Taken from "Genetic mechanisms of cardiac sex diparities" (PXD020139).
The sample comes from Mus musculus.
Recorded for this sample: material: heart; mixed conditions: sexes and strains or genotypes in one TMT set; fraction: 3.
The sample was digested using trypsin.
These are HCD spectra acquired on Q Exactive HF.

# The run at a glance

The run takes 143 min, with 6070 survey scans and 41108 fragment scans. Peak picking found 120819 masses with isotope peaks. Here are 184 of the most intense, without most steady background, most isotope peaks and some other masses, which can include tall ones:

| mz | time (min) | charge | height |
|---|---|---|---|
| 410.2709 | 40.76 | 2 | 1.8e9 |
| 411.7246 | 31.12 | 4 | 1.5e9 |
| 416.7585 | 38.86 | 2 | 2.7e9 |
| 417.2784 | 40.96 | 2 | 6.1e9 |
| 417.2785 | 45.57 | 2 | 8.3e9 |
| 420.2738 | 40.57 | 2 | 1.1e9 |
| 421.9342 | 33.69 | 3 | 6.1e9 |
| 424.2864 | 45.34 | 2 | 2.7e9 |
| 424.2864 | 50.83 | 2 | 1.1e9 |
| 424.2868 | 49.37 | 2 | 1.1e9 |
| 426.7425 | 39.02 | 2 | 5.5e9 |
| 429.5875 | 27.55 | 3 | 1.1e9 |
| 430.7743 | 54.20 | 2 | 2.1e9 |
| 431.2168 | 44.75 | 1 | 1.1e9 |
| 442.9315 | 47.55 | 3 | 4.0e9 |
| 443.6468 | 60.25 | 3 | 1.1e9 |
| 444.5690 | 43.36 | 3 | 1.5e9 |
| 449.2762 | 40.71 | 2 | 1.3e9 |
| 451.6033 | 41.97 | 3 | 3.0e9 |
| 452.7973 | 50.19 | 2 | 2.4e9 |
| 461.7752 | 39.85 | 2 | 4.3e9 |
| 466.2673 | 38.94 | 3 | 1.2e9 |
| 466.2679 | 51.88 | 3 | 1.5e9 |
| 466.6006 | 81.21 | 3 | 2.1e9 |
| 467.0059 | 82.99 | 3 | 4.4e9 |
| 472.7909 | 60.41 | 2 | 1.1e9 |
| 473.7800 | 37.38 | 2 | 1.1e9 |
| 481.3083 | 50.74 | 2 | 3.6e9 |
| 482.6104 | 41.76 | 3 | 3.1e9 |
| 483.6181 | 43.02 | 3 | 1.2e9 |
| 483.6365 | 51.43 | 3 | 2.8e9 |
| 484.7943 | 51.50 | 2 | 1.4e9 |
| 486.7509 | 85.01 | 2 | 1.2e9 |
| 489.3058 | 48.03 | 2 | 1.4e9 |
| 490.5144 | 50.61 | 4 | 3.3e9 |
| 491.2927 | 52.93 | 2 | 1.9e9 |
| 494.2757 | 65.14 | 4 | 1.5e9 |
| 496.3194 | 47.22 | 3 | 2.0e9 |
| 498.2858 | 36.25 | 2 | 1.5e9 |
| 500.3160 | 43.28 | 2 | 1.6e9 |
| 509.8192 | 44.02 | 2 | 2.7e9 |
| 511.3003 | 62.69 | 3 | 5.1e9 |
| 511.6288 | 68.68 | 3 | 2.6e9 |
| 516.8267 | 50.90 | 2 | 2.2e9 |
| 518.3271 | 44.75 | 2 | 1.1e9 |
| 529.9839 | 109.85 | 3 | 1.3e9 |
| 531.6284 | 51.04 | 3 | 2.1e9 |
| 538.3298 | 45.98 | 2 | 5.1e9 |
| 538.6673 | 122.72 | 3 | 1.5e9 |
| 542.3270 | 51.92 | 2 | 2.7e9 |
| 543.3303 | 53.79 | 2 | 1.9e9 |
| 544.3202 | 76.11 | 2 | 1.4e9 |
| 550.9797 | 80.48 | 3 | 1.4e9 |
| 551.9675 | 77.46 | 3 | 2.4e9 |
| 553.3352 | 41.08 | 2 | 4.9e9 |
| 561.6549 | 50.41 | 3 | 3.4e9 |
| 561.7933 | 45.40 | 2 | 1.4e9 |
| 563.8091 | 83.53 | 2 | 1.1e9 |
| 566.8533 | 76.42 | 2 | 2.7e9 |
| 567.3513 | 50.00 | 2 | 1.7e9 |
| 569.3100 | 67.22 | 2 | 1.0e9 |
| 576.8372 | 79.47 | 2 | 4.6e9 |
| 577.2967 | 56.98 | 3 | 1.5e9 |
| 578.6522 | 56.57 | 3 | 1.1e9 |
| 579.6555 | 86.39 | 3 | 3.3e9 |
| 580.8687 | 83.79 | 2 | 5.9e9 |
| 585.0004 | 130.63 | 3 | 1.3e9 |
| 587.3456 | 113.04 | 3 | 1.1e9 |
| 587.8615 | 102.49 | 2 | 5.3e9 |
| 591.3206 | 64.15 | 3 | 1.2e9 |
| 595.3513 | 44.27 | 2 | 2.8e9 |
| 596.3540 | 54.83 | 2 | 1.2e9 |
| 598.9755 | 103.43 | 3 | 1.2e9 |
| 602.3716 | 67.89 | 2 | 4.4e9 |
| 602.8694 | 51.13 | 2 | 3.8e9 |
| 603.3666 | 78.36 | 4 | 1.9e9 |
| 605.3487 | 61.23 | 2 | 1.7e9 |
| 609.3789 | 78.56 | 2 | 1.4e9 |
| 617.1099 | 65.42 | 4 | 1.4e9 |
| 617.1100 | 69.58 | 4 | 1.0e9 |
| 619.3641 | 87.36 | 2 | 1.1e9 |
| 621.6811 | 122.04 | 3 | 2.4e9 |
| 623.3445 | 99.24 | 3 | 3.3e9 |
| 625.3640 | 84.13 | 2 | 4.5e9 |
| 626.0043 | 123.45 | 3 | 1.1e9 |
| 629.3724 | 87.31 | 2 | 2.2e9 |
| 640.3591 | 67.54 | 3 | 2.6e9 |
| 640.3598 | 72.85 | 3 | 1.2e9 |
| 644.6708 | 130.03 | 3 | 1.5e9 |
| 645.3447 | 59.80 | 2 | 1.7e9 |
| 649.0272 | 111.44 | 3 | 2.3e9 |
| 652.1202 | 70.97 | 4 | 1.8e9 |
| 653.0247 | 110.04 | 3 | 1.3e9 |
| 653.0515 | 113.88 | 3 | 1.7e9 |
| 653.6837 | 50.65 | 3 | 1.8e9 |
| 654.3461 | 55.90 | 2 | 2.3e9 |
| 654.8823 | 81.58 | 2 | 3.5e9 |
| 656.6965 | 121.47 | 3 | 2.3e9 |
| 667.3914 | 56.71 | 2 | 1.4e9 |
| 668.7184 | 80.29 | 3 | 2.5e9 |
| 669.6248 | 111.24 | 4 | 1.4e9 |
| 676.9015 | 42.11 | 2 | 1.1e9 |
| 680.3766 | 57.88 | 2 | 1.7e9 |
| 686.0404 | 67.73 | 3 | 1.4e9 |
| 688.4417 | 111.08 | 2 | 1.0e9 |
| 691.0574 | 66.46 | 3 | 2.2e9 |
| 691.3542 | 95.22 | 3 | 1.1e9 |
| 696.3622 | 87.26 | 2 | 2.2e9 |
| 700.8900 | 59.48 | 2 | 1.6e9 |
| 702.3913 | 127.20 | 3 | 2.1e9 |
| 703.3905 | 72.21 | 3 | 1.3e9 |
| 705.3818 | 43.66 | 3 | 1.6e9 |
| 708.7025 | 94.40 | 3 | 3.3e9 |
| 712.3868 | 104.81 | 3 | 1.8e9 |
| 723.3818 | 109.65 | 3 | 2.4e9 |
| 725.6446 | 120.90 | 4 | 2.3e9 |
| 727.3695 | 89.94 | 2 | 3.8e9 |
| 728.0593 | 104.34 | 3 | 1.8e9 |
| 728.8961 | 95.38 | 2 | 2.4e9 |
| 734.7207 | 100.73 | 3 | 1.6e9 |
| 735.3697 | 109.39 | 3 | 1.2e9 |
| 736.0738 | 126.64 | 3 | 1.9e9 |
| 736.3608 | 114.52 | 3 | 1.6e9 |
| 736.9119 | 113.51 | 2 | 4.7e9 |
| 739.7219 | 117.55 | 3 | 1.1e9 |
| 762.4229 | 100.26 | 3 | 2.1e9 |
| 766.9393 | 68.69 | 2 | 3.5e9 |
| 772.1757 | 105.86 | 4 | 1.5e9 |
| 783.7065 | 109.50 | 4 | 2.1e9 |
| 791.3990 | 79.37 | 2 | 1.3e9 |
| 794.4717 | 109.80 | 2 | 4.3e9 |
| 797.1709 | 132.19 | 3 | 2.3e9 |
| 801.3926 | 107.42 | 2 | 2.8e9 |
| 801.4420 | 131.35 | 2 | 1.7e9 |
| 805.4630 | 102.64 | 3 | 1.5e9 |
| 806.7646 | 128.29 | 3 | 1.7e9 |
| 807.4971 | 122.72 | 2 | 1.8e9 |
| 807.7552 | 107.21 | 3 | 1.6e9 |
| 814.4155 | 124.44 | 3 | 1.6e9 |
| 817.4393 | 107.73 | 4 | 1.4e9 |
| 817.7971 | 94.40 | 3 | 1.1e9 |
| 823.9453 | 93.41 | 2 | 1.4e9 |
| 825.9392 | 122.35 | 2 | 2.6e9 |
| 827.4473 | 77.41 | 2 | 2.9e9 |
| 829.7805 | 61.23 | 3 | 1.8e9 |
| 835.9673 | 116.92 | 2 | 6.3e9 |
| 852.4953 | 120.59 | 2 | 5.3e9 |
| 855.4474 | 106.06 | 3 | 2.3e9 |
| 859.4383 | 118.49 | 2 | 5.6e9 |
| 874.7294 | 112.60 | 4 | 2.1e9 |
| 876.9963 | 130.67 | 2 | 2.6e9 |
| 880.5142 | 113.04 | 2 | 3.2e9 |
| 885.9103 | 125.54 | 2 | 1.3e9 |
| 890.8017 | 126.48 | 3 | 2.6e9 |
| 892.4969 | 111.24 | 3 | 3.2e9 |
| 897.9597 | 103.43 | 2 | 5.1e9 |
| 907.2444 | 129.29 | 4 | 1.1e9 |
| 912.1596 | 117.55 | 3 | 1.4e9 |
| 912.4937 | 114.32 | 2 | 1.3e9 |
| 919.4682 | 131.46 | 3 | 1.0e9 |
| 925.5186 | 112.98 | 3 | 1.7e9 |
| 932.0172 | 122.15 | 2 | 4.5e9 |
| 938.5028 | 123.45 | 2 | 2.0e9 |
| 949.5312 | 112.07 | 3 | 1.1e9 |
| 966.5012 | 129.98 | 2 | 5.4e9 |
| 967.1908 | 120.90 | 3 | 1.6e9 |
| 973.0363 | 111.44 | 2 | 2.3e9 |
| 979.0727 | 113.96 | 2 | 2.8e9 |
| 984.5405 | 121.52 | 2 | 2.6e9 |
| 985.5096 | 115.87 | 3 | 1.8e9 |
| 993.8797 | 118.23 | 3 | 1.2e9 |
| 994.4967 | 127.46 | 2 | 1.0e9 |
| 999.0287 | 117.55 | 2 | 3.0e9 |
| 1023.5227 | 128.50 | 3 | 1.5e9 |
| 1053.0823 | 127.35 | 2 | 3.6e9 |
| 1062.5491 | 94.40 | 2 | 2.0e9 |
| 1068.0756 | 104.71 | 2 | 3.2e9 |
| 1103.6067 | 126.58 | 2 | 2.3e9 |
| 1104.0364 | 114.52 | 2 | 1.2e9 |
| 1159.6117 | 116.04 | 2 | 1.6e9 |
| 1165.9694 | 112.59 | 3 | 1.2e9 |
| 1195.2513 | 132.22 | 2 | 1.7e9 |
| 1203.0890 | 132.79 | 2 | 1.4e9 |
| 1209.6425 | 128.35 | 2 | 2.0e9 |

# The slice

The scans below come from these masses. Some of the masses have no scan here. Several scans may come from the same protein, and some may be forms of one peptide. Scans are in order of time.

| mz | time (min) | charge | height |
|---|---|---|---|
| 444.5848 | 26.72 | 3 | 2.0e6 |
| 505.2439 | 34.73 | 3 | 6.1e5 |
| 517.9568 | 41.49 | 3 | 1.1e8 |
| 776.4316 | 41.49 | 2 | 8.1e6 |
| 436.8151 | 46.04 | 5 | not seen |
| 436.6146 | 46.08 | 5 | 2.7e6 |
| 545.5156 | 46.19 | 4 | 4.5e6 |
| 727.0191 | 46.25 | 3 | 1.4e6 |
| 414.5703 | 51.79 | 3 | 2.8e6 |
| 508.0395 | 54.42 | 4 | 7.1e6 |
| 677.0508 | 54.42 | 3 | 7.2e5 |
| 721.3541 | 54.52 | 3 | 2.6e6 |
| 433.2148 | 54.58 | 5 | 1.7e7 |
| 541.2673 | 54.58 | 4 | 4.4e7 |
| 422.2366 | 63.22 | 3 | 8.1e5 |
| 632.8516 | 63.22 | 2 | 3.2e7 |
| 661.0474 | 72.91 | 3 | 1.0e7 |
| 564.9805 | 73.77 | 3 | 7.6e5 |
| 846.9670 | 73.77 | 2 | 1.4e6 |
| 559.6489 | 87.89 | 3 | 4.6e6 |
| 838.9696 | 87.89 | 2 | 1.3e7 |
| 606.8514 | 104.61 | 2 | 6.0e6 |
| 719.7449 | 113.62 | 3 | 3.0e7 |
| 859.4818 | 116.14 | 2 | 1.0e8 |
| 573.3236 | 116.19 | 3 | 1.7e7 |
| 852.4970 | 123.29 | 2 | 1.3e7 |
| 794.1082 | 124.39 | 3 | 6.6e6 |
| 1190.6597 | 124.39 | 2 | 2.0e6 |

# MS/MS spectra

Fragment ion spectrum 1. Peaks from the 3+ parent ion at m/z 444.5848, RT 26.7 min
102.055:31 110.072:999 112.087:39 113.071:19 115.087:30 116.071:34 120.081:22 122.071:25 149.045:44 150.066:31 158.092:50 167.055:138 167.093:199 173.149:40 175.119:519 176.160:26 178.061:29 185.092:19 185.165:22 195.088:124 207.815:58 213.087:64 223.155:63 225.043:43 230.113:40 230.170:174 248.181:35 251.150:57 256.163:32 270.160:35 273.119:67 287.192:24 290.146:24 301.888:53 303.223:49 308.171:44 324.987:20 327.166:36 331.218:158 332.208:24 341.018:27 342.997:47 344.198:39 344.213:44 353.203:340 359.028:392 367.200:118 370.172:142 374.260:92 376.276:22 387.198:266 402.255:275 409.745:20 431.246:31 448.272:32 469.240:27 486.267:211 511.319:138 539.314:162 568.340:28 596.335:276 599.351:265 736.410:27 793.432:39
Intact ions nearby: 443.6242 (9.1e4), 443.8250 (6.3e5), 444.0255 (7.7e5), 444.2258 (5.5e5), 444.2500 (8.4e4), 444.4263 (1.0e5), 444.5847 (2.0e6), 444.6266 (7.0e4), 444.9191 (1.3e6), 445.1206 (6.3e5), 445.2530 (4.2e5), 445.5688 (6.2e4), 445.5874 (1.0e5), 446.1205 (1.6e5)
Ion assignments: 110.072 imm H; 112.087 imm R-NH3; 158.092 y1-NH3; 167.093 int(HG-CO); 175.119 y1; 185.092 int(PD-CO); 195.088 int(HG); 213.087 int(PD); 223.155 int(HL-CO); 230.170 whole tag; 251.150 int(HL); 270.160 b3^2; 273.119 y2-NH3; 290.146 y2; 303.223 a1; 308.171 int(GHL); 331.218 b1; 367.200 b5^2; 370.172 y3-NH3; 374.260 a2; 387.198 y3; 402.255 b2; 469.240 y4-NH3; 486.267 y4; 511.319 a3; 539.314 b3; 568.340 a4; 596.335 b4; 599.351 y5; 736.410 y6; 793.432 y7
Shortlist:
1. [TMT6plex]-TAHGHLVPDR (prob. 99%)

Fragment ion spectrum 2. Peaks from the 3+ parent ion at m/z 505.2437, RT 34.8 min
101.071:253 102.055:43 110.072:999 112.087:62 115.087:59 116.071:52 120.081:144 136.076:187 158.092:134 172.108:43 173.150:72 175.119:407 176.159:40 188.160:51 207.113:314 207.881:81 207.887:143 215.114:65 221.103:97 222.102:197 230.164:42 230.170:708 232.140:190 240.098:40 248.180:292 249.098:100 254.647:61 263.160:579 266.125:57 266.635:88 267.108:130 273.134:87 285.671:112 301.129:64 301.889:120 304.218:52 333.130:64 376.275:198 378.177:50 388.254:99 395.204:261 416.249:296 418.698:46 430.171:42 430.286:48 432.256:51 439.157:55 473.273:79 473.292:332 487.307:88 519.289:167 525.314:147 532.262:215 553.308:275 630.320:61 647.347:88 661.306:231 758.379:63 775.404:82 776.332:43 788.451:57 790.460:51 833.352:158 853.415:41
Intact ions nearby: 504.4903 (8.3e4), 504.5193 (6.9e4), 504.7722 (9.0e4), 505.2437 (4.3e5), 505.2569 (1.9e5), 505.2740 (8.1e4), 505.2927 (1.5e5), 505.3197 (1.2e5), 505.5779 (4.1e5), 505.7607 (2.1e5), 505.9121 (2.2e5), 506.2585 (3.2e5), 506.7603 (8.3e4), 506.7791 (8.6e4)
Ion assignments: 101.071 imm Q; 102.055 imm E; 110.072 imm H; 112.087 imm R-NH3; 136.076 imm Y; 158.092 y1-NH3; 175.119 y1; 215.114 y2-NH3; 230.170 whole tag; 232.140 y2; 249.098 int(EH-H2O); 266.125 int(HQ); 266.635 y4^2; 267.108 int(EH); 273.134 int(HY-CO); 301.129 int(HY); 378.177 y3-NH3; 388.254 a1; 395.204 y3; 416.249 b1; 418.698 b5-NH3^2; 430.171 int(EHY); 439.157 int(GN[Deamidated]EH); 525.314 a2; 532.262 y4; 553.308 b2; 661.306 y5; 776.332 y6; 833.352 y7; 853.415 b5
Shortlist:
1. [TMT6plex]-WHQGN[Deamidated]EHYGR (prob. 99%)

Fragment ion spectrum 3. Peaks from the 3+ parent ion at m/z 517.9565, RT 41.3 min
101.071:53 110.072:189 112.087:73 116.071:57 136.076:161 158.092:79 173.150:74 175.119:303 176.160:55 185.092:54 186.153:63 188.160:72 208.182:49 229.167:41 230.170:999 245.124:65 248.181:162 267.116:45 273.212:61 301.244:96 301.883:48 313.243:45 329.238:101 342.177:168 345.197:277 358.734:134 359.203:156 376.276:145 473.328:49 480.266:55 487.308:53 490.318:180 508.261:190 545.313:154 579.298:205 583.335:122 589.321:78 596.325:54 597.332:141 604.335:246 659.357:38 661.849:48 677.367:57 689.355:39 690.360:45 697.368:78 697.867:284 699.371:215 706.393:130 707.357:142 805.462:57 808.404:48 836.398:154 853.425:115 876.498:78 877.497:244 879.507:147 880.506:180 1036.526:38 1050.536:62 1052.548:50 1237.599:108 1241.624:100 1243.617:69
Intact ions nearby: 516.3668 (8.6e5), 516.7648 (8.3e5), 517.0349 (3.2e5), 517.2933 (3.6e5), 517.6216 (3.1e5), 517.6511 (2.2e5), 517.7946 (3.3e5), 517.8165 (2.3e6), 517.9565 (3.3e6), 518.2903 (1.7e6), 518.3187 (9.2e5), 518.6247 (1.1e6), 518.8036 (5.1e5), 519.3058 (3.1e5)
Ion assignments: 101.071 imm Q; 112.087 imm R-NH3; 136.076 imm Y; 158.092 y1-NH3; 175.119 y1; 230.170 whole tag; 245.124 y2-NH3; 342.177 y3-NH3; 345.197 b1; 358.734 y4^2; 359.203 y3; 480.266 a2; 508.261 b2; 579.298 b3; 597.332 b6^2; 604.335 y8^2; 707.357 b4; 808.404 a5; 836.398 b5
Shortlist:
1. [TMT6plex]-DYAQEK[TMT6plex]PSR (prob. 99%)

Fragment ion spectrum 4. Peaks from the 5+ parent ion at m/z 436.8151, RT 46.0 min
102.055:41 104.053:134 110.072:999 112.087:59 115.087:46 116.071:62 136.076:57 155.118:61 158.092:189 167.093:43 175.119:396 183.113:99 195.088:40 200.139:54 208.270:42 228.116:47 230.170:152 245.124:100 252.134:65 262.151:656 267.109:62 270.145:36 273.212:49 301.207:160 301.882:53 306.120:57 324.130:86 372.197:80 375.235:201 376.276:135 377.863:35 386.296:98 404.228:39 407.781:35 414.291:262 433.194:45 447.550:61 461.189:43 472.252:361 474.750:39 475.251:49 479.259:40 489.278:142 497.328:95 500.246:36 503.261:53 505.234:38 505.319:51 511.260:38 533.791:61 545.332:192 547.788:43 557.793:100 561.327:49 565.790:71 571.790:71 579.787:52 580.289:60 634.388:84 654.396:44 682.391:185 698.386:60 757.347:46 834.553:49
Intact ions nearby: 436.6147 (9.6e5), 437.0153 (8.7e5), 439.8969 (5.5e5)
Ion assignments: 102.055 imm E; 104.053 imm M; 110.072 imm H; 112.087 imm R-NH3; 158.092 y1-NH3; 167.093 int(GH-CO); 175.119 y1; 195.088 int(GH); 230.170 whole tag; 245.124 y2-NH3; 262.151 y2; 267.109 int(HE); 273.212 a1; 301.207 b1; 306.120 int(HEG-H2O); 324.130 int(HEG); 375.235 y3; 386.296 a2; 414.291 b2; 461.189 int(HHEG); 472.252 y4-NH3; 474.750 b6^2; 475.251 b6^2 13C; 489.278 y4; 503.261 b7^2; 545.332 b3; 571.790 b8^2; 654.396 a4; 682.391 b4
Shortlist:
1. [TMT6plex]-AIMHHEGHM[Oxidation]DDGLNLSR at M+2 (prob. 98%)

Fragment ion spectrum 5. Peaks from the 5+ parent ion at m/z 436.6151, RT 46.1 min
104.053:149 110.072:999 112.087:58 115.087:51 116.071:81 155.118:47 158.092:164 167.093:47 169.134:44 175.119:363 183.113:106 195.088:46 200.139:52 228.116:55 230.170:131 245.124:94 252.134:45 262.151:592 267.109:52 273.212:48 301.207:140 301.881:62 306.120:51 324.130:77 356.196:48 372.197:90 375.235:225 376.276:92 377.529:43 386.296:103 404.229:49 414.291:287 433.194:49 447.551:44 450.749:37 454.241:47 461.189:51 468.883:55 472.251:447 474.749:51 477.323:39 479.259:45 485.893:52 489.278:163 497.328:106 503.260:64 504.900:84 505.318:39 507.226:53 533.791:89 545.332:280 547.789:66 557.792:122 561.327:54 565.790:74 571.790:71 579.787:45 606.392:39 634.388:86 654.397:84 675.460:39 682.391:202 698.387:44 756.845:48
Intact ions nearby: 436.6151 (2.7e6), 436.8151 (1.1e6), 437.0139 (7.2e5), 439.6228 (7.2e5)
Ion assignments: 104.053 imm M; 110.072 imm H; 112.087 imm R-NH3; 158.092 y1-NH3; 167.093 int(GH-CO); 175.119 y1; 195.088 int(GH); 230.170 whole tag; 245.124 y2-NH3; 262.151 y2; 267.109 int(HE); 273.212 a1; 301.207 b1; 306.120 int(HEG-H2O); 324.130 int(HEG); 375.235 y3; 386.296 a2; 414.291 b2; 461.189 int(HHEG); 468.883 b10^3; 472.251 y4-NH3; 474.749 b6^2; 489.278 y4; 503.260 b7^2; 507.226 b11^3; 545.332 b3; 571.790 b8^2; 654.397 a4; 682.391 b4
Shortlist:
1. [TMT6plex]-AIMHHEGHM[Oxidation]DDGLNLSR at M+1 (prob. 99%)

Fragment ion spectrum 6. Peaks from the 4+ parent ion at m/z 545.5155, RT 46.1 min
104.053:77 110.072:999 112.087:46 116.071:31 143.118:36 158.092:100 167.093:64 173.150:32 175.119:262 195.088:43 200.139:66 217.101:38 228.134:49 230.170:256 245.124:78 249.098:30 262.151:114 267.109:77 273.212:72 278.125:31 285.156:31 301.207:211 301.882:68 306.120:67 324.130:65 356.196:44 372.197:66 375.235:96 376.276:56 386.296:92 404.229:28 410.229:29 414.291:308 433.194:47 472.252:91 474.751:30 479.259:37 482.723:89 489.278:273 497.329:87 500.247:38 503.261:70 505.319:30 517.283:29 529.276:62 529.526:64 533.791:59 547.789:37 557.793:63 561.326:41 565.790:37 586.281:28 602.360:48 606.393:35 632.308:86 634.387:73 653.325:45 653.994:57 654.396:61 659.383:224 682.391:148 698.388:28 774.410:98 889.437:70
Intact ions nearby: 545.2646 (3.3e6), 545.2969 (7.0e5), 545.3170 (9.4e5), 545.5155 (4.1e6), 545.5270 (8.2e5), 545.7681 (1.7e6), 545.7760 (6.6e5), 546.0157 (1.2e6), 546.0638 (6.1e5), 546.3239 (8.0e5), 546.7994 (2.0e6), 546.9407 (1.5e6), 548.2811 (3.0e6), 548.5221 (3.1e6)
Ion assignments: 104.053 imm M; 110.072 imm H; 112.087 imm R-NH3; 158.092 y1-NH3; 167.093 int(GH-CO); 175.119 y1; 195.088 int(GH); 200.139 int(LN-CO); 228.134 int(LN); 230.170 whole tag; 245.124 y2-NH3; 249.098 int(HE-H2O); 262.151 y2; 267.109 int(HE); 273.212 a1; 285.156 int(GLN); 301.207 b1; 306.120 int(HEG-H2O); 324.130 int(HEG); 375.235 y3; 386.296 a2; 410.229 b5^2; 414.291 b2; 472.252 y4-NH3; 474.751 b6^2; 489.278 y4; 503.261 b7^2; 602.360 y5; 654.396 a4; 659.383 y6; 682.391 b4; 774.410 y7; 889.437 y8
Shortlist:
1. [TMT6plex]-AIMHHEGHM[Oxidation]DDGLNLSR at M+1 (prob. 95%)

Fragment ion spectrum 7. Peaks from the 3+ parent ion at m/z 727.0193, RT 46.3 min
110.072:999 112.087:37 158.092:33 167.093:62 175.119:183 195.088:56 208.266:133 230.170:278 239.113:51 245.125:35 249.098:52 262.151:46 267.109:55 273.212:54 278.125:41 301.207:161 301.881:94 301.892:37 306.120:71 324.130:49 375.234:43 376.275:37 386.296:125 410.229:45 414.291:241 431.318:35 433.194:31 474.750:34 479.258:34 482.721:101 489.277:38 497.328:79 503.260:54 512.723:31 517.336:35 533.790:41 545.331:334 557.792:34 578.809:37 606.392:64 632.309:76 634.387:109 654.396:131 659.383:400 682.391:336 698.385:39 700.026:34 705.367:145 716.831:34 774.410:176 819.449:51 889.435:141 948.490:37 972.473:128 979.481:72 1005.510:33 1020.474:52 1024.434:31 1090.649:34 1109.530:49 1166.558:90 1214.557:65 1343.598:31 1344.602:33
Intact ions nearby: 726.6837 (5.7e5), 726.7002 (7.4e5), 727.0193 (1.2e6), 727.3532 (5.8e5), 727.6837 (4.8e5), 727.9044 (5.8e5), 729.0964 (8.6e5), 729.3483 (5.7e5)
Ion assignments: 110.072 imm H; 112.087 imm R-NH3; 158.092 y1-NH3; 167.093 int(GH-CO); 175.119 y1; 195.088 int(GH); 230.170 whole tag; 239.113 int(HE-CO); 245.125 y2-NH3; 249.098 int(HE-H2O); 262.151 y2; 267.109 int(HE); 273.212 a1; 301.207 b1; 306.120 int(HEG-H2O); 324.130 int(HEG); 375.234 y3; 386.296 a2; 410.229 b5^2; 414.291 b2; 474.750 b6^2; 489.277 y4; 503.260 b7^2; 517.336 a3; 545.331 b3; 654.396 a4; 659.383 y6; 682.391 b4; 774.410 y7; 819.449 b5; 889.435 y8; 948.490 b6; 972.473 y9-CH4SO; 1005.510 b7; 1109.530 y10-CH4SO; 1166.558 y11-CH4SO
Shortlist:
1. [TMT6plex]-AIMHHEGHM[Oxidation]DDGLNLSR at M+1 (prob. 85%)
2. [TMT6plex]-AIMHHEGH[Oxidation]MDDGLNLSR at M+1 (prob. 15%)

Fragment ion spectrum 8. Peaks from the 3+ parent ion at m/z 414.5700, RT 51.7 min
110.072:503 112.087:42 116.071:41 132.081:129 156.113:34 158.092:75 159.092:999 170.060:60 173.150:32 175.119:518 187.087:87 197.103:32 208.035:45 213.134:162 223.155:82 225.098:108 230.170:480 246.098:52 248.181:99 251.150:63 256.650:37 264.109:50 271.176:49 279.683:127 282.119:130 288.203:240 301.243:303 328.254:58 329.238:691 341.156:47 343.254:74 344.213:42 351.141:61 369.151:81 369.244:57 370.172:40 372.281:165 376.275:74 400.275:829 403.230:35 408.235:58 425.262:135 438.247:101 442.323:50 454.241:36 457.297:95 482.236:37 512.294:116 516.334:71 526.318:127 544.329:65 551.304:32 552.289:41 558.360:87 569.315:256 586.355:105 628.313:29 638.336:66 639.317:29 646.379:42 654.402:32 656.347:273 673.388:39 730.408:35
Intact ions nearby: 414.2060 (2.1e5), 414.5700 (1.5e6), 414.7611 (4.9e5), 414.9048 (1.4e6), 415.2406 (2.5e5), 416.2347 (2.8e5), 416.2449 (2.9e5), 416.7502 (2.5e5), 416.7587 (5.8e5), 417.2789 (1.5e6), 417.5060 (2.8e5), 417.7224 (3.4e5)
Ion assignments: 110.072 imm H; 112.087 imm R-NH3; 158.092 y1-NH3; 159.092 imm W; 175.119 y1; 197.103 int(SH-CO); 213.134 y3^2; 223.155 int(HI-CO); 225.098 int(SH); 230.170 whole tag; 251.150 int(HI); 256.650 y4^2; 264.109 int(GSH-H2O); 271.176 y2-NH3; 282.119 int(GSH); 288.203 y2; 301.243 a1; 329.238 b1; 369.151 int(SGSH); 372.281 a2; 400.275 b2; 408.235 y3-NH3; 425.262 y3; 512.294 y4; 551.304 y5-H2O; 552.289 y5-NH3; 558.360 a3; 569.315 y5; 586.355 b3; 638.336 y6-H2O; 639.317 y6-NH3; 656.347 y6; 673.388 b4; 730.408 b5
Shortlist:
1. [TMT6plex]-VAWSGSHIR (prob. 99%)

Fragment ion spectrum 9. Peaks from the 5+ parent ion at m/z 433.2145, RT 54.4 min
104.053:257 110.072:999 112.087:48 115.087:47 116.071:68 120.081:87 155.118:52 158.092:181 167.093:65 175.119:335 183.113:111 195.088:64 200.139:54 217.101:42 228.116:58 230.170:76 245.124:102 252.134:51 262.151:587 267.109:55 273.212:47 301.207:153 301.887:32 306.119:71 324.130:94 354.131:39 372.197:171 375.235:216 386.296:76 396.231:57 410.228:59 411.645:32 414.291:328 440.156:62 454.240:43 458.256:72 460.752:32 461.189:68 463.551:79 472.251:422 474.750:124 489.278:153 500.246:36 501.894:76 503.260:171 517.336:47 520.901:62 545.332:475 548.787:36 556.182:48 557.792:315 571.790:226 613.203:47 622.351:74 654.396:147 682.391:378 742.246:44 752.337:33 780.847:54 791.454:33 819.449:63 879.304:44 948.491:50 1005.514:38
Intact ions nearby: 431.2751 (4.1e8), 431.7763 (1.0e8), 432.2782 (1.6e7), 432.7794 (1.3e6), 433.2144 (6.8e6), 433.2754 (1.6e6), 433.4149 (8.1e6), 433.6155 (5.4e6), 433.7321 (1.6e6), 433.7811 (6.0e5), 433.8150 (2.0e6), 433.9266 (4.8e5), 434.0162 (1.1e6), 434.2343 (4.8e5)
Ion assignments: 104.053 imm M; 110.072 imm H; 112.087 imm R-NH3; 158.092 y1-NH3; 167.093 int(GH-CO); 175.119 y1; 195.088 int(GH); 230.170 whole tag; 245.124 y2-NH3; 262.151 y2; 267.109 int(HE); 273.212 a1; 301.207 b1; 306.119 int(HEG-H2O); 324.130 int(HEG); 375.235 y3; 386.296 a2; 410.228 b5^2; 414.291 b2; 461.189 int(HHEG); 463.551 b10^3; 472.251 y4-NH3; 474.750 b6^2; 489.278 y4; 501.894 b11^3; 503.260 b7^2; 517.336 a3; 520.901 b12^3; 545.332 b3; 571.790 b8^2; 654.396 a4; 682.391 b4; 752.337 b11^2; 780.847 b12^2; 791.454 a5; 819.449 b5; 948.491 b6; 1005.514 b7
Shortlist:
1. [TMT6plex]-AIMHHEGHMDDGLNLSR (prob. 99%)

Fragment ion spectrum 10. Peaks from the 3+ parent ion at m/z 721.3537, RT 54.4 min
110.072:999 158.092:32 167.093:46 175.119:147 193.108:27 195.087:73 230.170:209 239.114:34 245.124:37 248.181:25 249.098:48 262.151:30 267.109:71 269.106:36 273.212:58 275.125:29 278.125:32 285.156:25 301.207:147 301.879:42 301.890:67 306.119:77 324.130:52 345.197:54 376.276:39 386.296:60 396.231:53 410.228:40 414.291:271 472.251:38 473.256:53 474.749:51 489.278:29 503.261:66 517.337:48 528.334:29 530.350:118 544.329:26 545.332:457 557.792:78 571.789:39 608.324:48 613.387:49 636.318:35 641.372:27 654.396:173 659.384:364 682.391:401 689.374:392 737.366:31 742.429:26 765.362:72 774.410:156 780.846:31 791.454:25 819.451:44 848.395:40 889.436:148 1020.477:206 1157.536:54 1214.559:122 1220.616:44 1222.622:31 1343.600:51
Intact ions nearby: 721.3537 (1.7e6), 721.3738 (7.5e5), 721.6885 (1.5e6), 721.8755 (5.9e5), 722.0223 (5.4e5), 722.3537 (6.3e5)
Same neutral mass as scan 9, at another charge and at about the same time. The peaks in common include scan 9's b5^2, b6^2, b7^2, b8^2, b12^2, y1, y2 and y4.
Ion assignments: 110.072 imm H; 158.092 y1-NH3; 167.093 int(GH-CO); 175.119 y1; 195.087 int(GH); 230.170 whole tag; 239.114 int(HE-CO); 245.124 y2-NH3; 249.098 int(HE-H2O); 262.151 y2; 267.109 int(HE); 269.106 int(MH); 273.212 a1; 275.125 int(HH); 285.156 int(GLN); 301.207 b1; 306.119 int(HEG-H2O); 324.130 int(HEG); 386.296 a2; 410.228 b5^2; 414.291 b2; 472.251 y4-NH3; 474.749 b6^2; 489.278 y4; 503.261 b7^2; 517.337 a3; 545.332 b3; 571.789 b8^2; 641.372 y6-H2O; 654.396 a4; 659.384 y6; 682.391 b4; 774.410 y7; 780.846 b12^2; 791.454 a5; 819.451 b5; 889.436 y8; 1020.477 y9; 1157.536 y10; 1214.559 y11; 1343.600 y12
Shortlist:
1. [TMT6plex]-AIMHHEGHMDDGLNLSR (prob. 99%)

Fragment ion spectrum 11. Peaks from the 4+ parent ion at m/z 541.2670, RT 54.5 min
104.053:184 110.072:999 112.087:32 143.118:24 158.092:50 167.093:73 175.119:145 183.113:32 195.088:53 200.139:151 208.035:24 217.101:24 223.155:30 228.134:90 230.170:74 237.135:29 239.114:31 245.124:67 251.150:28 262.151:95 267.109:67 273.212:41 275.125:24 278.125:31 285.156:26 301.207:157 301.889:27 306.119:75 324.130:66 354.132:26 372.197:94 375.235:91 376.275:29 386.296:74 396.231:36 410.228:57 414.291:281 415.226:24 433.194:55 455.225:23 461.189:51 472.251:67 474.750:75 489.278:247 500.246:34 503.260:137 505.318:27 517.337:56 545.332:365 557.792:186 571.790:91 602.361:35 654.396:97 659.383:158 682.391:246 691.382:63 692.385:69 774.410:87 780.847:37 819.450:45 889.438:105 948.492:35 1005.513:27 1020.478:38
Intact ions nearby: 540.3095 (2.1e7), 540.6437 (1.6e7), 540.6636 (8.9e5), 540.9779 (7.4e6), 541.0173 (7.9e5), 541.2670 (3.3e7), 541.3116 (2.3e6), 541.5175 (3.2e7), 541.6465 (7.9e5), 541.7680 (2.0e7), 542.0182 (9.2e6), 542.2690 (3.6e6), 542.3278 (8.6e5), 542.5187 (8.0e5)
Same neutral mass as scan 10, in a different charge state and at about the same time. The peaks in common include scan 10's b12^2, y1, y2, y4, y6, y7, y8 and y9.
Ion assignments: 104.053 imm M; 110.072 imm H; 112.087 imm R-NH3; 158.092 y1-NH3; 167.093 int(GH-CO); 175.119 y1; 195.088 int(GH); 200.139 int(LN-CO); 228.134 int(LN); 230.170 whole tag; 239.114 int(HE-CO); 245.124 y2-NH3; 262.151 y2; 267.109 int(HE); 273.212 a1; 275.125 int(HH); 285.156 int(GLN); 301.207 b1; 306.119 int(HEG-H2O); 324.130 int(HEG); 375.235 y3; 386.296 a2; 410.228 b5^2; 414.291 b2; 461.189 int(HHEG); 472.251 y4-NH3; 474.750 b6^2; 489.278 y4; 503.260 b7^2; 517.337 a3; 545.332 b3; 571.790 b8^2; 602.361 y5; 654.396 a4; 659.383 y6; 682.391 b4; 774.410 y7; 780.847 b12^2; 819.450 b5; 889.438 y8; 948.492 b6; 1005.513 b7; 1020.478 y9
Shortlist:
1. [TMT6plex]-AIMHHEGHMDDGLNLSR (prob. 99%)

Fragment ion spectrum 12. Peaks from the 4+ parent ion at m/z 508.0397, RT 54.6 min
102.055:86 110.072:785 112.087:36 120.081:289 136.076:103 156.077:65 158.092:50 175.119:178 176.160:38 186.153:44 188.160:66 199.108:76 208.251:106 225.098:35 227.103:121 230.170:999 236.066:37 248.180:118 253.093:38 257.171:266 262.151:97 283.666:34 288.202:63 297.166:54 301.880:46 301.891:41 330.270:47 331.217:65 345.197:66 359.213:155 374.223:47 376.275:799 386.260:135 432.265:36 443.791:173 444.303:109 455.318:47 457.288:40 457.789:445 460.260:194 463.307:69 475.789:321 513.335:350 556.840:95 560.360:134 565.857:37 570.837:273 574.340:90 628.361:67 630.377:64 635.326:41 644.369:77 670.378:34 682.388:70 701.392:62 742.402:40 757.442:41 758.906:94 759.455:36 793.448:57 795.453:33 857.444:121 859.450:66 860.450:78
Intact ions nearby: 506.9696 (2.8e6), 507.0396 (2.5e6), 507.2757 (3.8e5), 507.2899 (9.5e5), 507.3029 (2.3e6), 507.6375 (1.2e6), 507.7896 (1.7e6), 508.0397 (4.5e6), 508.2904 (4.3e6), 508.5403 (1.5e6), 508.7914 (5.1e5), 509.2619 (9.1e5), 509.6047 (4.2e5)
Ion assignments: 102.055 imm E; 110.072 imm H; 120.081 imm F; 199.108 int(TP); 225.098 int(N[Deamidated]H-CO); 227.103 int(PE); 230.170 whole tag; 253.093 int(N[Deamidated]H); 257.171 y2^2; 297.166 y5^3; 331.217 a1; 359.213 b1; 376.275 y1; 432.265 a2; 455.318 int(PK[TMT6plex]); 457.789 b4^2; 460.260 b2; 513.335 y2; 570.837 b6^2; 628.361 y3; 644.369 b7^2; 701.392 b8^2; 742.402 y4; 758.906 b9^2
Shortlist:
1. [TMT6plex]-ETPK[TMT6plex]PEFNN[Deamidated]HK[TMT6plex] (prob. 98%)

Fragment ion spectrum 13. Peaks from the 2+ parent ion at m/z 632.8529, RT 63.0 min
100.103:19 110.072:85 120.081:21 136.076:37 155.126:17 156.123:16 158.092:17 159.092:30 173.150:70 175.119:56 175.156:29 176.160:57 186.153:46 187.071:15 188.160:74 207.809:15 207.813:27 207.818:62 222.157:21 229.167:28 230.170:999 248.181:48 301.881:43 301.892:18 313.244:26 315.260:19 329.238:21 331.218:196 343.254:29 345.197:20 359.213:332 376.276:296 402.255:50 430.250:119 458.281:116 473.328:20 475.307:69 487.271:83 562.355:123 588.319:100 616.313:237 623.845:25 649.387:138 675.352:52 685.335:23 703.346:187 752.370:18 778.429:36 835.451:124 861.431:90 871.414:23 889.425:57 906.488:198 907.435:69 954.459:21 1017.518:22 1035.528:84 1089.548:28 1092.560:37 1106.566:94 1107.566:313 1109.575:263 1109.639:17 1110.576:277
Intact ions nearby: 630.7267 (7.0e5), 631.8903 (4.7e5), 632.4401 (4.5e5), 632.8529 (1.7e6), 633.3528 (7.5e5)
Ion assignments: 159.092 imm W; 230.170 whole tag; 331.218 a1; 359.213 b1; 376.276 y1; 402.255 a2; 430.250 b2; 487.271 b3; 562.355 y2; 588.319 a4; 616.313 b4; 623.845 prec-H2O^2; 649.387 y3; 675.352 a5; 685.335 b5-H2O; 703.346 b5; 778.429 y4; 835.451 y5; 861.431 a6; 871.414 b6-H2O; 889.425 b6; 906.488 y6
Shortlist:
1. [TMT6plex]-EAGESWK[TMT6plex] (prob. 99%)

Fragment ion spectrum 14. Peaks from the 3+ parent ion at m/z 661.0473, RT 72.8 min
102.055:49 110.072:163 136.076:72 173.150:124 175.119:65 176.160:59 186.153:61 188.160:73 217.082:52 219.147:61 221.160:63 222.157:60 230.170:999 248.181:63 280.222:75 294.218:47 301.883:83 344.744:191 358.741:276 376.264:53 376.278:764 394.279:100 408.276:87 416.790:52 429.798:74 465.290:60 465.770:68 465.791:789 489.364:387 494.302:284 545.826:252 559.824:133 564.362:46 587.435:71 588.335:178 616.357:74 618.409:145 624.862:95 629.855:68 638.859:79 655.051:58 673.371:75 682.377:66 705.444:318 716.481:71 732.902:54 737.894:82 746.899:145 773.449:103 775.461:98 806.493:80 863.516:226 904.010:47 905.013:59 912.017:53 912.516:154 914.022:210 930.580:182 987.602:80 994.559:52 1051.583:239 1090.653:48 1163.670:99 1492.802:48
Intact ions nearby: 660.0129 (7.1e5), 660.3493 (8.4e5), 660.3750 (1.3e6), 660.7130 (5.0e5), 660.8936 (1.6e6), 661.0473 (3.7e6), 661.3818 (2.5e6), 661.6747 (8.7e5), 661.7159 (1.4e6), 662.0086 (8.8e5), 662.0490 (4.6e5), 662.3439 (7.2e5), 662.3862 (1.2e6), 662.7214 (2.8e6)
Ion assignments: 102.055 imm E; 294.218 b1^2; 358.741 b2^2; 376.278 y1; 408.276 b3^2; 465.791 b4^2; 489.364 y2; 494.302 b5^2; 559.824 b6^2; 587.435 b1; 588.335 b7^2; 618.409 y3; 629.855 b8-H2O^2; 638.859 b8^2; 655.051 prec-H2O^3; 673.371 b9-H2O^2; 682.377 b9^2; 705.444 y4; 716.481 b2; 737.894 b10-H2O^2; 746.899 b10^2; 806.493 y5; 863.516 y6; 930.580 b4; 987.602 b5; 994.559 y7; 1051.583 y8; 1492.802 b10
Shortlist:
1. [TMT6plex]-K[TMT6plex]EVDGMGTSEIK[TMT6plex] (prob. 99%)

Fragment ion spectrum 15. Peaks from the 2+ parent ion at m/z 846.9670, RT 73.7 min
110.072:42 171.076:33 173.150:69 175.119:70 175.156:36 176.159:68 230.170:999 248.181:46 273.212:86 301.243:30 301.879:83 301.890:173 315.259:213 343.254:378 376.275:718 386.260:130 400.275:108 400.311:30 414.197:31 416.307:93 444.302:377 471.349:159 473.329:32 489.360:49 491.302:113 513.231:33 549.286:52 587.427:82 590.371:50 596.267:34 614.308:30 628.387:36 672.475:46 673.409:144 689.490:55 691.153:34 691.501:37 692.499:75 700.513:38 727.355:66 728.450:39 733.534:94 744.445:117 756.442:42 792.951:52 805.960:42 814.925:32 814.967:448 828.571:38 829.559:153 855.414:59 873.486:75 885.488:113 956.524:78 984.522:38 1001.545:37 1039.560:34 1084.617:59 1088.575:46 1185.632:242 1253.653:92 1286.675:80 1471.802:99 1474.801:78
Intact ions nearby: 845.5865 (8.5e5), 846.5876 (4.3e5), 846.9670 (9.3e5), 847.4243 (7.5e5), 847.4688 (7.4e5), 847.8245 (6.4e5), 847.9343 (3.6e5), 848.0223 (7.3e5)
Ion assignments: 230.170 whole tag; 315.259 a1; 343.254 b1; 376.275 y1; 414.197 int(TPSQ); 416.307 a2; 444.302 b2; 491.302 y2; 513.231 int(PSQEA); 590.371 y3; 628.387 b4; 673.409 y4-CH4SO; 728.450 a5; 744.445 y5-CH4SO; 756.442 b5; 814.967 prec-CH4SO^2; 873.486 y6-CH4SO; 885.488 b6; 956.524 b7; 1001.545 y7-CH4SO; 1039.560 b8-CH4SO; 1088.575 y8-CH4SO; 1185.632 y9-CH4SO; 1253.653 b10-CH4SO; 1286.675 y10-CH4SO
Shortlist:
1. [TMT6plex]-LTPSQEAM[Oxidation]VDK[TMT6plex] (prob. 99%)

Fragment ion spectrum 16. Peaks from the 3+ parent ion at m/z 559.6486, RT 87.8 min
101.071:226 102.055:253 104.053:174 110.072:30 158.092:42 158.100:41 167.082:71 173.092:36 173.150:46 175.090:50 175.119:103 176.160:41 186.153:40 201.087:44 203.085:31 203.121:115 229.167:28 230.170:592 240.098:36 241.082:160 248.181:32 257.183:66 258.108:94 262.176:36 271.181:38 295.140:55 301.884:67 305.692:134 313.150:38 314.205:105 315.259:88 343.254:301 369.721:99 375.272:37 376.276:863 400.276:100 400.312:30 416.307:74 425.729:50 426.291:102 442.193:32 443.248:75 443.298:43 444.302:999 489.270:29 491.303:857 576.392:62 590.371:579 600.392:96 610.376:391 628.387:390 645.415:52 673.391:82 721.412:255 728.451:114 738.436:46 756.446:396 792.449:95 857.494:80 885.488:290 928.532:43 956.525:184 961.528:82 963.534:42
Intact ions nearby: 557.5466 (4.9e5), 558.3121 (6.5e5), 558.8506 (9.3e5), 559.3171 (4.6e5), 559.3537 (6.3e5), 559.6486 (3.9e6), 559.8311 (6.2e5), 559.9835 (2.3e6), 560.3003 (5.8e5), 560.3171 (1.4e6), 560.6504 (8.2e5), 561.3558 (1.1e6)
Compared with scan 15, the neutral mass is about 16.00 Da lighter. The peaks in common include scan 15's b2, b4, b5, b6, b7, y1, y2 and y3.
Ion assignments: 101.071 imm Q; 102.055 imm E; 104.053 imm M; 173.092 int(EA-CO); 175.090 int(AM-CO); 201.087 int(EA); 203.085 int(AM); 230.170 whole tag; 240.098 int(QE-H2O); 258.108 int(QE); 295.140 int(PSQ-H2O); 313.150 int(PSQ); 315.259 a1; 343.254 b1; 376.276 y1; 416.307 a2; 426.291 b2-H2O; 442.193 int(PSQE); 444.302 b2; 491.303 y2; 590.371 y3; 600.392 a4; 610.376 b4-H2O; 628.387 b4; 721.412 y4; 728.451 a5; 738.436 b5-H2O; 756.446 b5; 792.449 y5; 857.494 a6; 885.488 b6; 928.532 a7; 956.525 b7
Shortlist:
1. [TMT6plex]-LTPSQEAMVDK[TMT6plex] (prob. 99%)

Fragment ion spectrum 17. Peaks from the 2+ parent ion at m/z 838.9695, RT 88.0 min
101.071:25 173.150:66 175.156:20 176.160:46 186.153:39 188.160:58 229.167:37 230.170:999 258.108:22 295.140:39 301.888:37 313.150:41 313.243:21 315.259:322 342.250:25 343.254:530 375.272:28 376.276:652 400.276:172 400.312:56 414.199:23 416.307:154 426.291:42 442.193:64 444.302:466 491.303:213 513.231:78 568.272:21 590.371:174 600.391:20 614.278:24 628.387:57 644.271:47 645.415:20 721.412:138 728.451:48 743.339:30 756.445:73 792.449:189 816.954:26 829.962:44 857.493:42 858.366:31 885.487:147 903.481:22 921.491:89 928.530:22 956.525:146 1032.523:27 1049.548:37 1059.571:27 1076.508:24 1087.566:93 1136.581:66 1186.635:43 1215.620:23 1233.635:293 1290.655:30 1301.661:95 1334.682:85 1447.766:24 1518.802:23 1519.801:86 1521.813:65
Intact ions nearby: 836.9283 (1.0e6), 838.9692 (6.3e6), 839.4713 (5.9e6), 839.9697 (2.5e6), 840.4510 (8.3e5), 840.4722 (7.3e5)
The same neutral mass as scan 16, in a different charge state and at about the same time. The peaks in common include scan 16's b5, b6, b7, y1, y2, y3, y4 and y5.
Ion assignments: 101.071 imm Q; 230.170 whole tag; 258.108 int(QE); 295.140 int(PSQ-H2O); 313.150 int(PSQ); 315.259 a1; 343.254 b1; 376.276 y1; 414.199 int(TPSQ); 416.307 a2; 426.291 b2-H2O; 442.193 int(PSQE); 444.302 b2; 491.303 y2; 513.231 int(PSQEA); 590.371 y3; 600.391 a4; 628.387 b4; 644.271 int(PSQEAM); 721.412 y4; 728.451 a5; 756.445 b5; 792.449 y5; 829.962 prec-H2O^2; 857.493 a6; 885.487 b6; 903.481 y6-H2O; 921.491 y6; 928.530 a7; 956.525 b7; 1032.523 y7-NH3; 1049.548 y7; 1059.571 a8; 1087.566 b8; 1136.581 y8; 1186.635 b9; 1215.620 y9-H2O; 1233.635 y9; 1301.661 b10; 1334.682 y10
Shortlist:
1. [TMT6plex]-LTPSQEAMVDK[TMT6plex] (prob. 99%)

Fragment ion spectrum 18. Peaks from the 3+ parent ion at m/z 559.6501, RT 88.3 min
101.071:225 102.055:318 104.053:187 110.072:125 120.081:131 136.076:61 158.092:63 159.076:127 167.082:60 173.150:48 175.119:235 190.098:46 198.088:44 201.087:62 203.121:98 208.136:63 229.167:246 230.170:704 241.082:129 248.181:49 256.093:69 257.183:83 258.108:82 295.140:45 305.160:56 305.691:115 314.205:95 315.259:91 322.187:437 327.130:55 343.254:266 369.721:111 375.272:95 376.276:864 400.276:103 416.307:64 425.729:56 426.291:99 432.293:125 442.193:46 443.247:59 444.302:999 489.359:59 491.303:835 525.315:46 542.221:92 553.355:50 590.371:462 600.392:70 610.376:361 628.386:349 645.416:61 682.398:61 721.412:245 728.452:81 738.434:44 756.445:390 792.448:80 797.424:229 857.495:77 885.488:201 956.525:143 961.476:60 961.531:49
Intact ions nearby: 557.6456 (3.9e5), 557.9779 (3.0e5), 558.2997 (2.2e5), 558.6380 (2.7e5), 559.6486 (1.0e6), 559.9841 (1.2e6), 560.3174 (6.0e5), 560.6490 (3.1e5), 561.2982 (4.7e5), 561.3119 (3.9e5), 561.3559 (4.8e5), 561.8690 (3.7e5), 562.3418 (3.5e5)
Same neutral mass as scan 17, at another charge and at about the same time. Recurring here: scan 17's b5, b6, b7, y1, y2, y3, y4 and y5.
Ion assignments: 101.071 imm Q; 102.055 imm E; 104.053 imm M; 201.087 int(EA); 230.170 whole tag; 258.108 int(QE); 315.259 a1; 343.254 b1; 376.276 y1; 416.307 a2; 426.291 b2-H2O; 442.193 int(PSQE); 444.302 b2; 491.303 y2; 590.371 y3; 600.392 a4; 610.376 b4-H2O; 628.386 b4; 721.412 y4; 728.452 a5; 738.434 b5-H2O; 756.445 b5; 792.448 y5; 857.495 a6; 885.488 b6; 956.525 b7
Shortlist:
1. [TMT6plex]-LTPSQEAMVDK[TMT6plex] (prob. 99%)

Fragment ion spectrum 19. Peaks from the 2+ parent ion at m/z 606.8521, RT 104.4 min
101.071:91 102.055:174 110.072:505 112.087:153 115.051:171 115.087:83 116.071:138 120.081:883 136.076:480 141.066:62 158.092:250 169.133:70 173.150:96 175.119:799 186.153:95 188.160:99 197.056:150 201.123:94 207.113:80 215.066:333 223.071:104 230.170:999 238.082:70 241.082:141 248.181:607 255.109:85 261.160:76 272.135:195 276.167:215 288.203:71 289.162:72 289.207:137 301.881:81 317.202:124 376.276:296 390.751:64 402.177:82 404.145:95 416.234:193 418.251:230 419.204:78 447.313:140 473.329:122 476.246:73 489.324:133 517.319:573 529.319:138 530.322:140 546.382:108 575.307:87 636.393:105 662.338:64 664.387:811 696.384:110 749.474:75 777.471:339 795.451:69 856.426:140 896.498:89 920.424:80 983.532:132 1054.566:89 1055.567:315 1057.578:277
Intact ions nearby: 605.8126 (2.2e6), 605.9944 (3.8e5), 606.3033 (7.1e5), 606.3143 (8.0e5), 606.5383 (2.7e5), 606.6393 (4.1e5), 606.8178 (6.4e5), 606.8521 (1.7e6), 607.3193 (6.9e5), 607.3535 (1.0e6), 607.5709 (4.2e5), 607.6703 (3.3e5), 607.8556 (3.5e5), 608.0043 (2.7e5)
Ion assignments: 112.087 imm R-NH3; 120.081 imm F; 158.092 y1-NH3; 175.119 y1; 230.170 whole tag; 272.135 y2-NH3; 289.162 y2; 289.207 a1; 317.202 b1; 418.251 b2; 419.204 y3-NH3; 489.324 a3; 517.319 b3; 636.393 a4; 664.387 b4; 696.384 y5; 749.474 a5; 777.471 b5; 795.451 y6; 896.498 y7
Shortlist:
1. [TMT6plex]-STVFLFNR (prob. 99%)

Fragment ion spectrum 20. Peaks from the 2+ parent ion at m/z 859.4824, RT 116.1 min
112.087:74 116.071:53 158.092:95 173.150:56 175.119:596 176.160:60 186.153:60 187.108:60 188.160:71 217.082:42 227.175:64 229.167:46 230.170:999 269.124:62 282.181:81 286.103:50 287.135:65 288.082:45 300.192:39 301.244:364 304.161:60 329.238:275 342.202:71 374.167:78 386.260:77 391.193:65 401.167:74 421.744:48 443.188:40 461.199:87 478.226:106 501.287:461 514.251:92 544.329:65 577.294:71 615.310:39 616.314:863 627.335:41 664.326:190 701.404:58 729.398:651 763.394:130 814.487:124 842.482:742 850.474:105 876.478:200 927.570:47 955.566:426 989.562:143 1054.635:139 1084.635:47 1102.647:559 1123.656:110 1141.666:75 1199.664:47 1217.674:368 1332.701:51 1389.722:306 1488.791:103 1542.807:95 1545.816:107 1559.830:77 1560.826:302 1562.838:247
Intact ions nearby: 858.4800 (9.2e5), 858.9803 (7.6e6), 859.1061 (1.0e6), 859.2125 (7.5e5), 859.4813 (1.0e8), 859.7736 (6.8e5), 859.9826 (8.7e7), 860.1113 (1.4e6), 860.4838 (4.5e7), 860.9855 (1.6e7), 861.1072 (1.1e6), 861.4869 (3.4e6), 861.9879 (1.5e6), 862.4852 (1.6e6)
Ion assignments: 112.087 imm R-NH3; 158.092 y1-NH3; 175.119 y1; 187.108 int(VS); 217.082 int(SE); 227.175 int(LI); 230.170 whole tag; 282.181 int(LVS-H2O); 287.135 y2-NH3; 288.082 int(GDD); 300.192 int(LVS); 301.244 a1; 304.161 y2; 329.238 b1; 342.202 int(DLI); 374.167 y3-NH3; 386.260 b2; 391.193 y3; 401.167 int(GDDL); 461.199 y4-NH3; 478.226 y4; 501.287 b3; 577.294 y5; 616.314 b4; 664.326 y6; 701.404 a5; 729.398 b5; 763.394 y7; 814.487 a6; 842.482 b6; 850.474 prec-H2O^2; 876.478 y8; 927.570 a7; 955.566 b7; 989.562 y9; 1054.635 b8; 1084.635 y10-H2O; 1102.647 y10; 1123.656 b9-H2O; 1141.666 b9; 1199.664 y11-H2O; 1217.674 y11; 1332.701 y12; 1389.722 y13
Shortlist:
1. [TMT6plex]-VGDDLILVSVSSER (prob. 99%)

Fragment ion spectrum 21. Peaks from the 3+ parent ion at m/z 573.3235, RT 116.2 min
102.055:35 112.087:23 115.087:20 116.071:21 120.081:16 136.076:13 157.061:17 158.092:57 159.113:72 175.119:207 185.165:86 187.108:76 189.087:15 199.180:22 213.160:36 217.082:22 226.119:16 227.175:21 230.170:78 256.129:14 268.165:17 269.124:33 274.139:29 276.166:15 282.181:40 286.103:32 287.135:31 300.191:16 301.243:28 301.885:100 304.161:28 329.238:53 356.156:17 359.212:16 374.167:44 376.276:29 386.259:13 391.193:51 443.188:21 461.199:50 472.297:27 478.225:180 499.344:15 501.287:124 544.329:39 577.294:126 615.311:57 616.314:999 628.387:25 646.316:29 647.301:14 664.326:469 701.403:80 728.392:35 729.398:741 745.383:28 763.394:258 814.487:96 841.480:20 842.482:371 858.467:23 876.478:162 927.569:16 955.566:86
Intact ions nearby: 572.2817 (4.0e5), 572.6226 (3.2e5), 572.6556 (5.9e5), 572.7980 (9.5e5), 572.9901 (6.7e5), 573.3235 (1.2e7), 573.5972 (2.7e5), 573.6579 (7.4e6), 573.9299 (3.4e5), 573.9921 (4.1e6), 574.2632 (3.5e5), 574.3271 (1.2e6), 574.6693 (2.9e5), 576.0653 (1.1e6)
The same neutral mass as scan 20, in a different charge state and at about the same time. Shared peaks include scan 20's y1, y2, y3, y4, y5, y6, y7 and y8.
Ion assignments: 102.055 imm E; 112.087 imm R-NH3; 158.092 y1-NH3; 159.113 int(VS-CO); 175.119 y1; 185.165 int(LV-CO); 187.108 int(VS); 189.087 int(SE-CO); 199.180 int(LI-CO); 213.160 int(LV); 217.082 int(SE); 227.175 int(LI); 230.170 whole tag; 256.129 int(SVS-H2O); 274.139 int(SVS); 282.181 int(LVS-H2O); 287.135 y2-NH3; 300.191 int(LVS); 301.243 a1; 304.161 y2; 329.238 b1; 374.167 y3-NH3; 386.259 b2; 391.193 y3; 461.199 y4-NH3; 478.225 y4; 501.287 b3; 577.294 y5; 616.314 b4; 646.316 y6-H2O; 647.301 y6-NH3; 664.326 y6; 701.403 a5; 729.398 b5; 745.383 y7-H2O; 763.394 y7; 814.487 a6; 842.482 b6; 858.467 y8-H2O; 876.478 y8; 927.569 a7; 955.566 b7
Shortlist:
1. [TMT6plex]-VGDDLILVSVSSER (prob. 99%)

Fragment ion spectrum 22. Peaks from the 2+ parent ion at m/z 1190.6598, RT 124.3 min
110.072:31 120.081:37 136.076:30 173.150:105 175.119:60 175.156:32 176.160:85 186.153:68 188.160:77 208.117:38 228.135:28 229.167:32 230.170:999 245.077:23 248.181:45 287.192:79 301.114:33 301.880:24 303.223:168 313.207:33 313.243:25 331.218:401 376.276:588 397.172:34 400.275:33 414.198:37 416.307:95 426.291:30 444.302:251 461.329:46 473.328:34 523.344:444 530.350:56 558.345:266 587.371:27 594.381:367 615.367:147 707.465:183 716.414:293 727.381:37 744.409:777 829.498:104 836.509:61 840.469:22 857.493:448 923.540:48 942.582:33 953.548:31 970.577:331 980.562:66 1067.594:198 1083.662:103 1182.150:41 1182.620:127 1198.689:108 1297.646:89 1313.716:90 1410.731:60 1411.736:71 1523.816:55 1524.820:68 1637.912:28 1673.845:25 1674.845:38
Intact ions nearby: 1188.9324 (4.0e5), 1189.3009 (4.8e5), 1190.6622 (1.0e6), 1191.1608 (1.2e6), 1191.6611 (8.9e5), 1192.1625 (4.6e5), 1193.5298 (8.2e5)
Ion assignments: 120.081 imm F; 228.135 int(LN); 230.170 whole tag; 301.114 int(NGE); 303.223 a1; 331.218 b1; 376.276 y1; 414.198 int(LNGE); 416.307 a2; 426.291 b2-H2O; 444.302 b2; 523.344 y2; 530.350 a3; 558.345 b3; 587.371 a4; 594.381 y3; 615.367 b4; 707.465 y4; 716.414 a5; 727.381 b5-NH3; 744.409 b5; 829.498 a6; 836.509 y5; 840.469 b6-NH3; 857.493 b6; 923.540 y6; 942.582 a7; 953.548 b7-NH3; 970.577 b7; 980.562 y7; 1067.594 y8; 1083.662 b8; 1182.150 prec-NH3^2; 1182.620 y9; 1198.689 b9; 1297.646 y10; 1313.716 b10; 1410.731 y11; 1411.736 y11 13C; 1523.816 y12; 1524.820 y12 13C; 1673.845 b14; 1674.845 b14 13C
Shortlist:
1. [TMT6plex]-TLNGEILLDDSGSELAFK[TMT6plex] (prob. 99%)

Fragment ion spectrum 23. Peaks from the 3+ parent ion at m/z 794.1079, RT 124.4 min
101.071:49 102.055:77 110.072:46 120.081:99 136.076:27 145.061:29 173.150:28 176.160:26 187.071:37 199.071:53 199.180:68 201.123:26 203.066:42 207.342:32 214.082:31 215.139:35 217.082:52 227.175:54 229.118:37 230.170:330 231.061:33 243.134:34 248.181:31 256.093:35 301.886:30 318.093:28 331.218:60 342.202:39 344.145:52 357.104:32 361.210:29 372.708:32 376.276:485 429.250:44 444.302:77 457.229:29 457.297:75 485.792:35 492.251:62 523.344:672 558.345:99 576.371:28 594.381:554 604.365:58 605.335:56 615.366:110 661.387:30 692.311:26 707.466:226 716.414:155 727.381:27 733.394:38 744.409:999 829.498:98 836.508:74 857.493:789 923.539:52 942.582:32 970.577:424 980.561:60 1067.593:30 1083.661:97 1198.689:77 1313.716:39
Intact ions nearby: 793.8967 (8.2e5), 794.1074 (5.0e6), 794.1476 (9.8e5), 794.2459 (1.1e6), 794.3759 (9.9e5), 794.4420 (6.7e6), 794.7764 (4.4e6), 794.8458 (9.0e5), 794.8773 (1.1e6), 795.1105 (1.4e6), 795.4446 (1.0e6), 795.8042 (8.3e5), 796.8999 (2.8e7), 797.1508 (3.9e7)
The same neutral mass as scan 22, in a different charge state and at about the same time. The peaks in common include scan 22's y1, y2, y3, y4, y5, y6, y7 and y8.
Ion assignments: 102.055 imm E; 120.081 imm F; 145.061 int(SG); 187.071 int(GE); 199.071 int(SE-H2O); 199.180 int(IL-CO); 201.123 int(LD-CO); 203.066 int(DS); 215.139 int(EI-CO); 217.082 int(SE); 227.175 int(IL); 229.118 int(LD); 230.170 whole tag; 231.061 int(DD); 243.134 int(EI); 318.093 int(DDS); 331.218 b1; 342.202 int(LLD); 344.145 int(LDD); 376.276 y1; 444.302 b2; 457.229 int(LLDD); 523.344 y2; 558.345 b3; 576.371 y3-H2O; 594.381 y3; 615.366 b4; 707.466 y4; 716.414 a5; 727.381 b5-NH3; 744.409 b5; 829.498 a6; 836.508 y5; 857.493 b6; 923.539 y6; 942.582 a7; 970.577 b7; 980.561 y7; 1067.593 y8; 1083.661 b8; 1198.689 b9; 1313.716 b10
Shortlist:
1. [TMT6plex]-TLNGEILLDDSGSELAFK[TMT6plex] (prob. 99%)

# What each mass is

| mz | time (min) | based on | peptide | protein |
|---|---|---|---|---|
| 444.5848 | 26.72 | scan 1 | [TMT6plex]-TAHGHLVPDR | Ryr2 |
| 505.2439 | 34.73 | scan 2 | [TMT6plex]-WHQGN[Deamidated]EHYGR | Ryr2 |
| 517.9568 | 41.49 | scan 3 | [TMT6plex]-DYAQEK[TMT6plex]PSR | Ryr2 |
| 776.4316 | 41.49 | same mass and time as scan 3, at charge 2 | [TMT6plex]-DYAQEK[TMT6plex]PSR | Ryr2 |
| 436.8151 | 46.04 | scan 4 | [TMT6plex]-AIMHHEGHM[Oxidation]DDGLNLSR at M+2 | Ryr2 |
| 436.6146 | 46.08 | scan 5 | [TMT6plex]-AIMHHEGHM[Oxidation]DDGLNLSR at M+1 | Ryr2 |
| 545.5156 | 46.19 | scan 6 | [TMT6plex]-AIMHHEGHM[Oxidation]DDGLNLSR at M+1 | Ryr2 |
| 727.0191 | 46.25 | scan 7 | [TMT6plex]-AIMHHEGHM[Oxidation]DDGLNLSR at M+1 (site uncertain) | Ryr2 |
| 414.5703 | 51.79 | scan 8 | [TMT6plex]-VAWSGSHIR | Ryr2 |
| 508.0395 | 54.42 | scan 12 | [TMT6plex]-ETPK[TMT6plex]PEFNN[Deamidated]HK[TMT6plex] | Ryr2 |
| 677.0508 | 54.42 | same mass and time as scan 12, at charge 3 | [TMT6plex]-ETPK[TMT6plex]PEFNN[Deamidated]HK[TMT6plex] | Ryr2 |
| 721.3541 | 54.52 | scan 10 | [TMT6plex]-AIMHHEGHMDDGLNLSR | Ryr2 |
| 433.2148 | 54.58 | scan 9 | [TMT6plex]-AIMHHEGHMDDGLNLSR | Ryr2 |
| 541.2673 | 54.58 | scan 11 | [TMT6plex]-AIMHHEGHMDDGLNLSR | Ryr2 |
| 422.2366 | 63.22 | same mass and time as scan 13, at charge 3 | [TMT6plex]-EAGESWK[TMT6plex] | Ryr2 |
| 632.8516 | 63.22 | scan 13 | [TMT6plex]-EAGESWK[TMT6plex] | Ryr2 |
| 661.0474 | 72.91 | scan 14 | [TMT6plex]-K[TMT6plex]EVDGMGTSEIK[TMT6plex] | Ryr2 |
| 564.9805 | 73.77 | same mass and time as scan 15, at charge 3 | [TMT6plex]-LTPSQEAM[Oxidation]VDK[TMT6plex] | Ryr2 |
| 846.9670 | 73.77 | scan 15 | [TMT6plex]-LTPSQEAM[Oxidation]VDK[TMT6plex] | Ryr2 |
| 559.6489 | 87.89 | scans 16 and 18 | [TMT6plex]-LTPSQEAMVDK[TMT6plex] | Ryr2 |
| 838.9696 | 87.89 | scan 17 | [TMT6plex]-LTPSQEAMVDK[TMT6plex] | Ryr2 |
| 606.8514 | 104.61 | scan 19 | [TMT6plex]-STVFLFNR | Ryr2 |
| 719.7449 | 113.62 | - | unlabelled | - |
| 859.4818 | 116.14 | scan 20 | [TMT6plex]-VGDDLILVSVSSER | Ryr2 (or a close relative) |
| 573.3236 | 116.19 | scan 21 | [TMT6plex]-VGDDLILVSVSSER | Ryr2 (or a close relative) |
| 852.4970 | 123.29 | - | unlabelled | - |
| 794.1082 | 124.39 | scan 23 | [TMT6plex]-TLNGEILLDDSGSELAFK[TMT6plex] | Ryr2 |
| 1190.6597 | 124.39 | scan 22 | [TMT6plex]-TLNGEILLDDSGSELAFK[TMT6plex] | Ryr2 |

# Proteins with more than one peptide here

- Scans 1, 2, 3, 4, 5, 6, 7, 8, 9, 10, 11, 12, 13, 14, 15, 16, 17, 18, 19, 20, 21, 22 and 23: 12 peptides of Ryanodine receptor 2 (Ryr2, E9Q401). These scans cover residues 177-190, 282-290, 344-355, 391-407, 421-428, 521-527, 988-998, 1145-1154, 1176-1193, 1349-1358 and 1364-1383 of its 4966 residues. 1 of the peptides could also come from a close relative.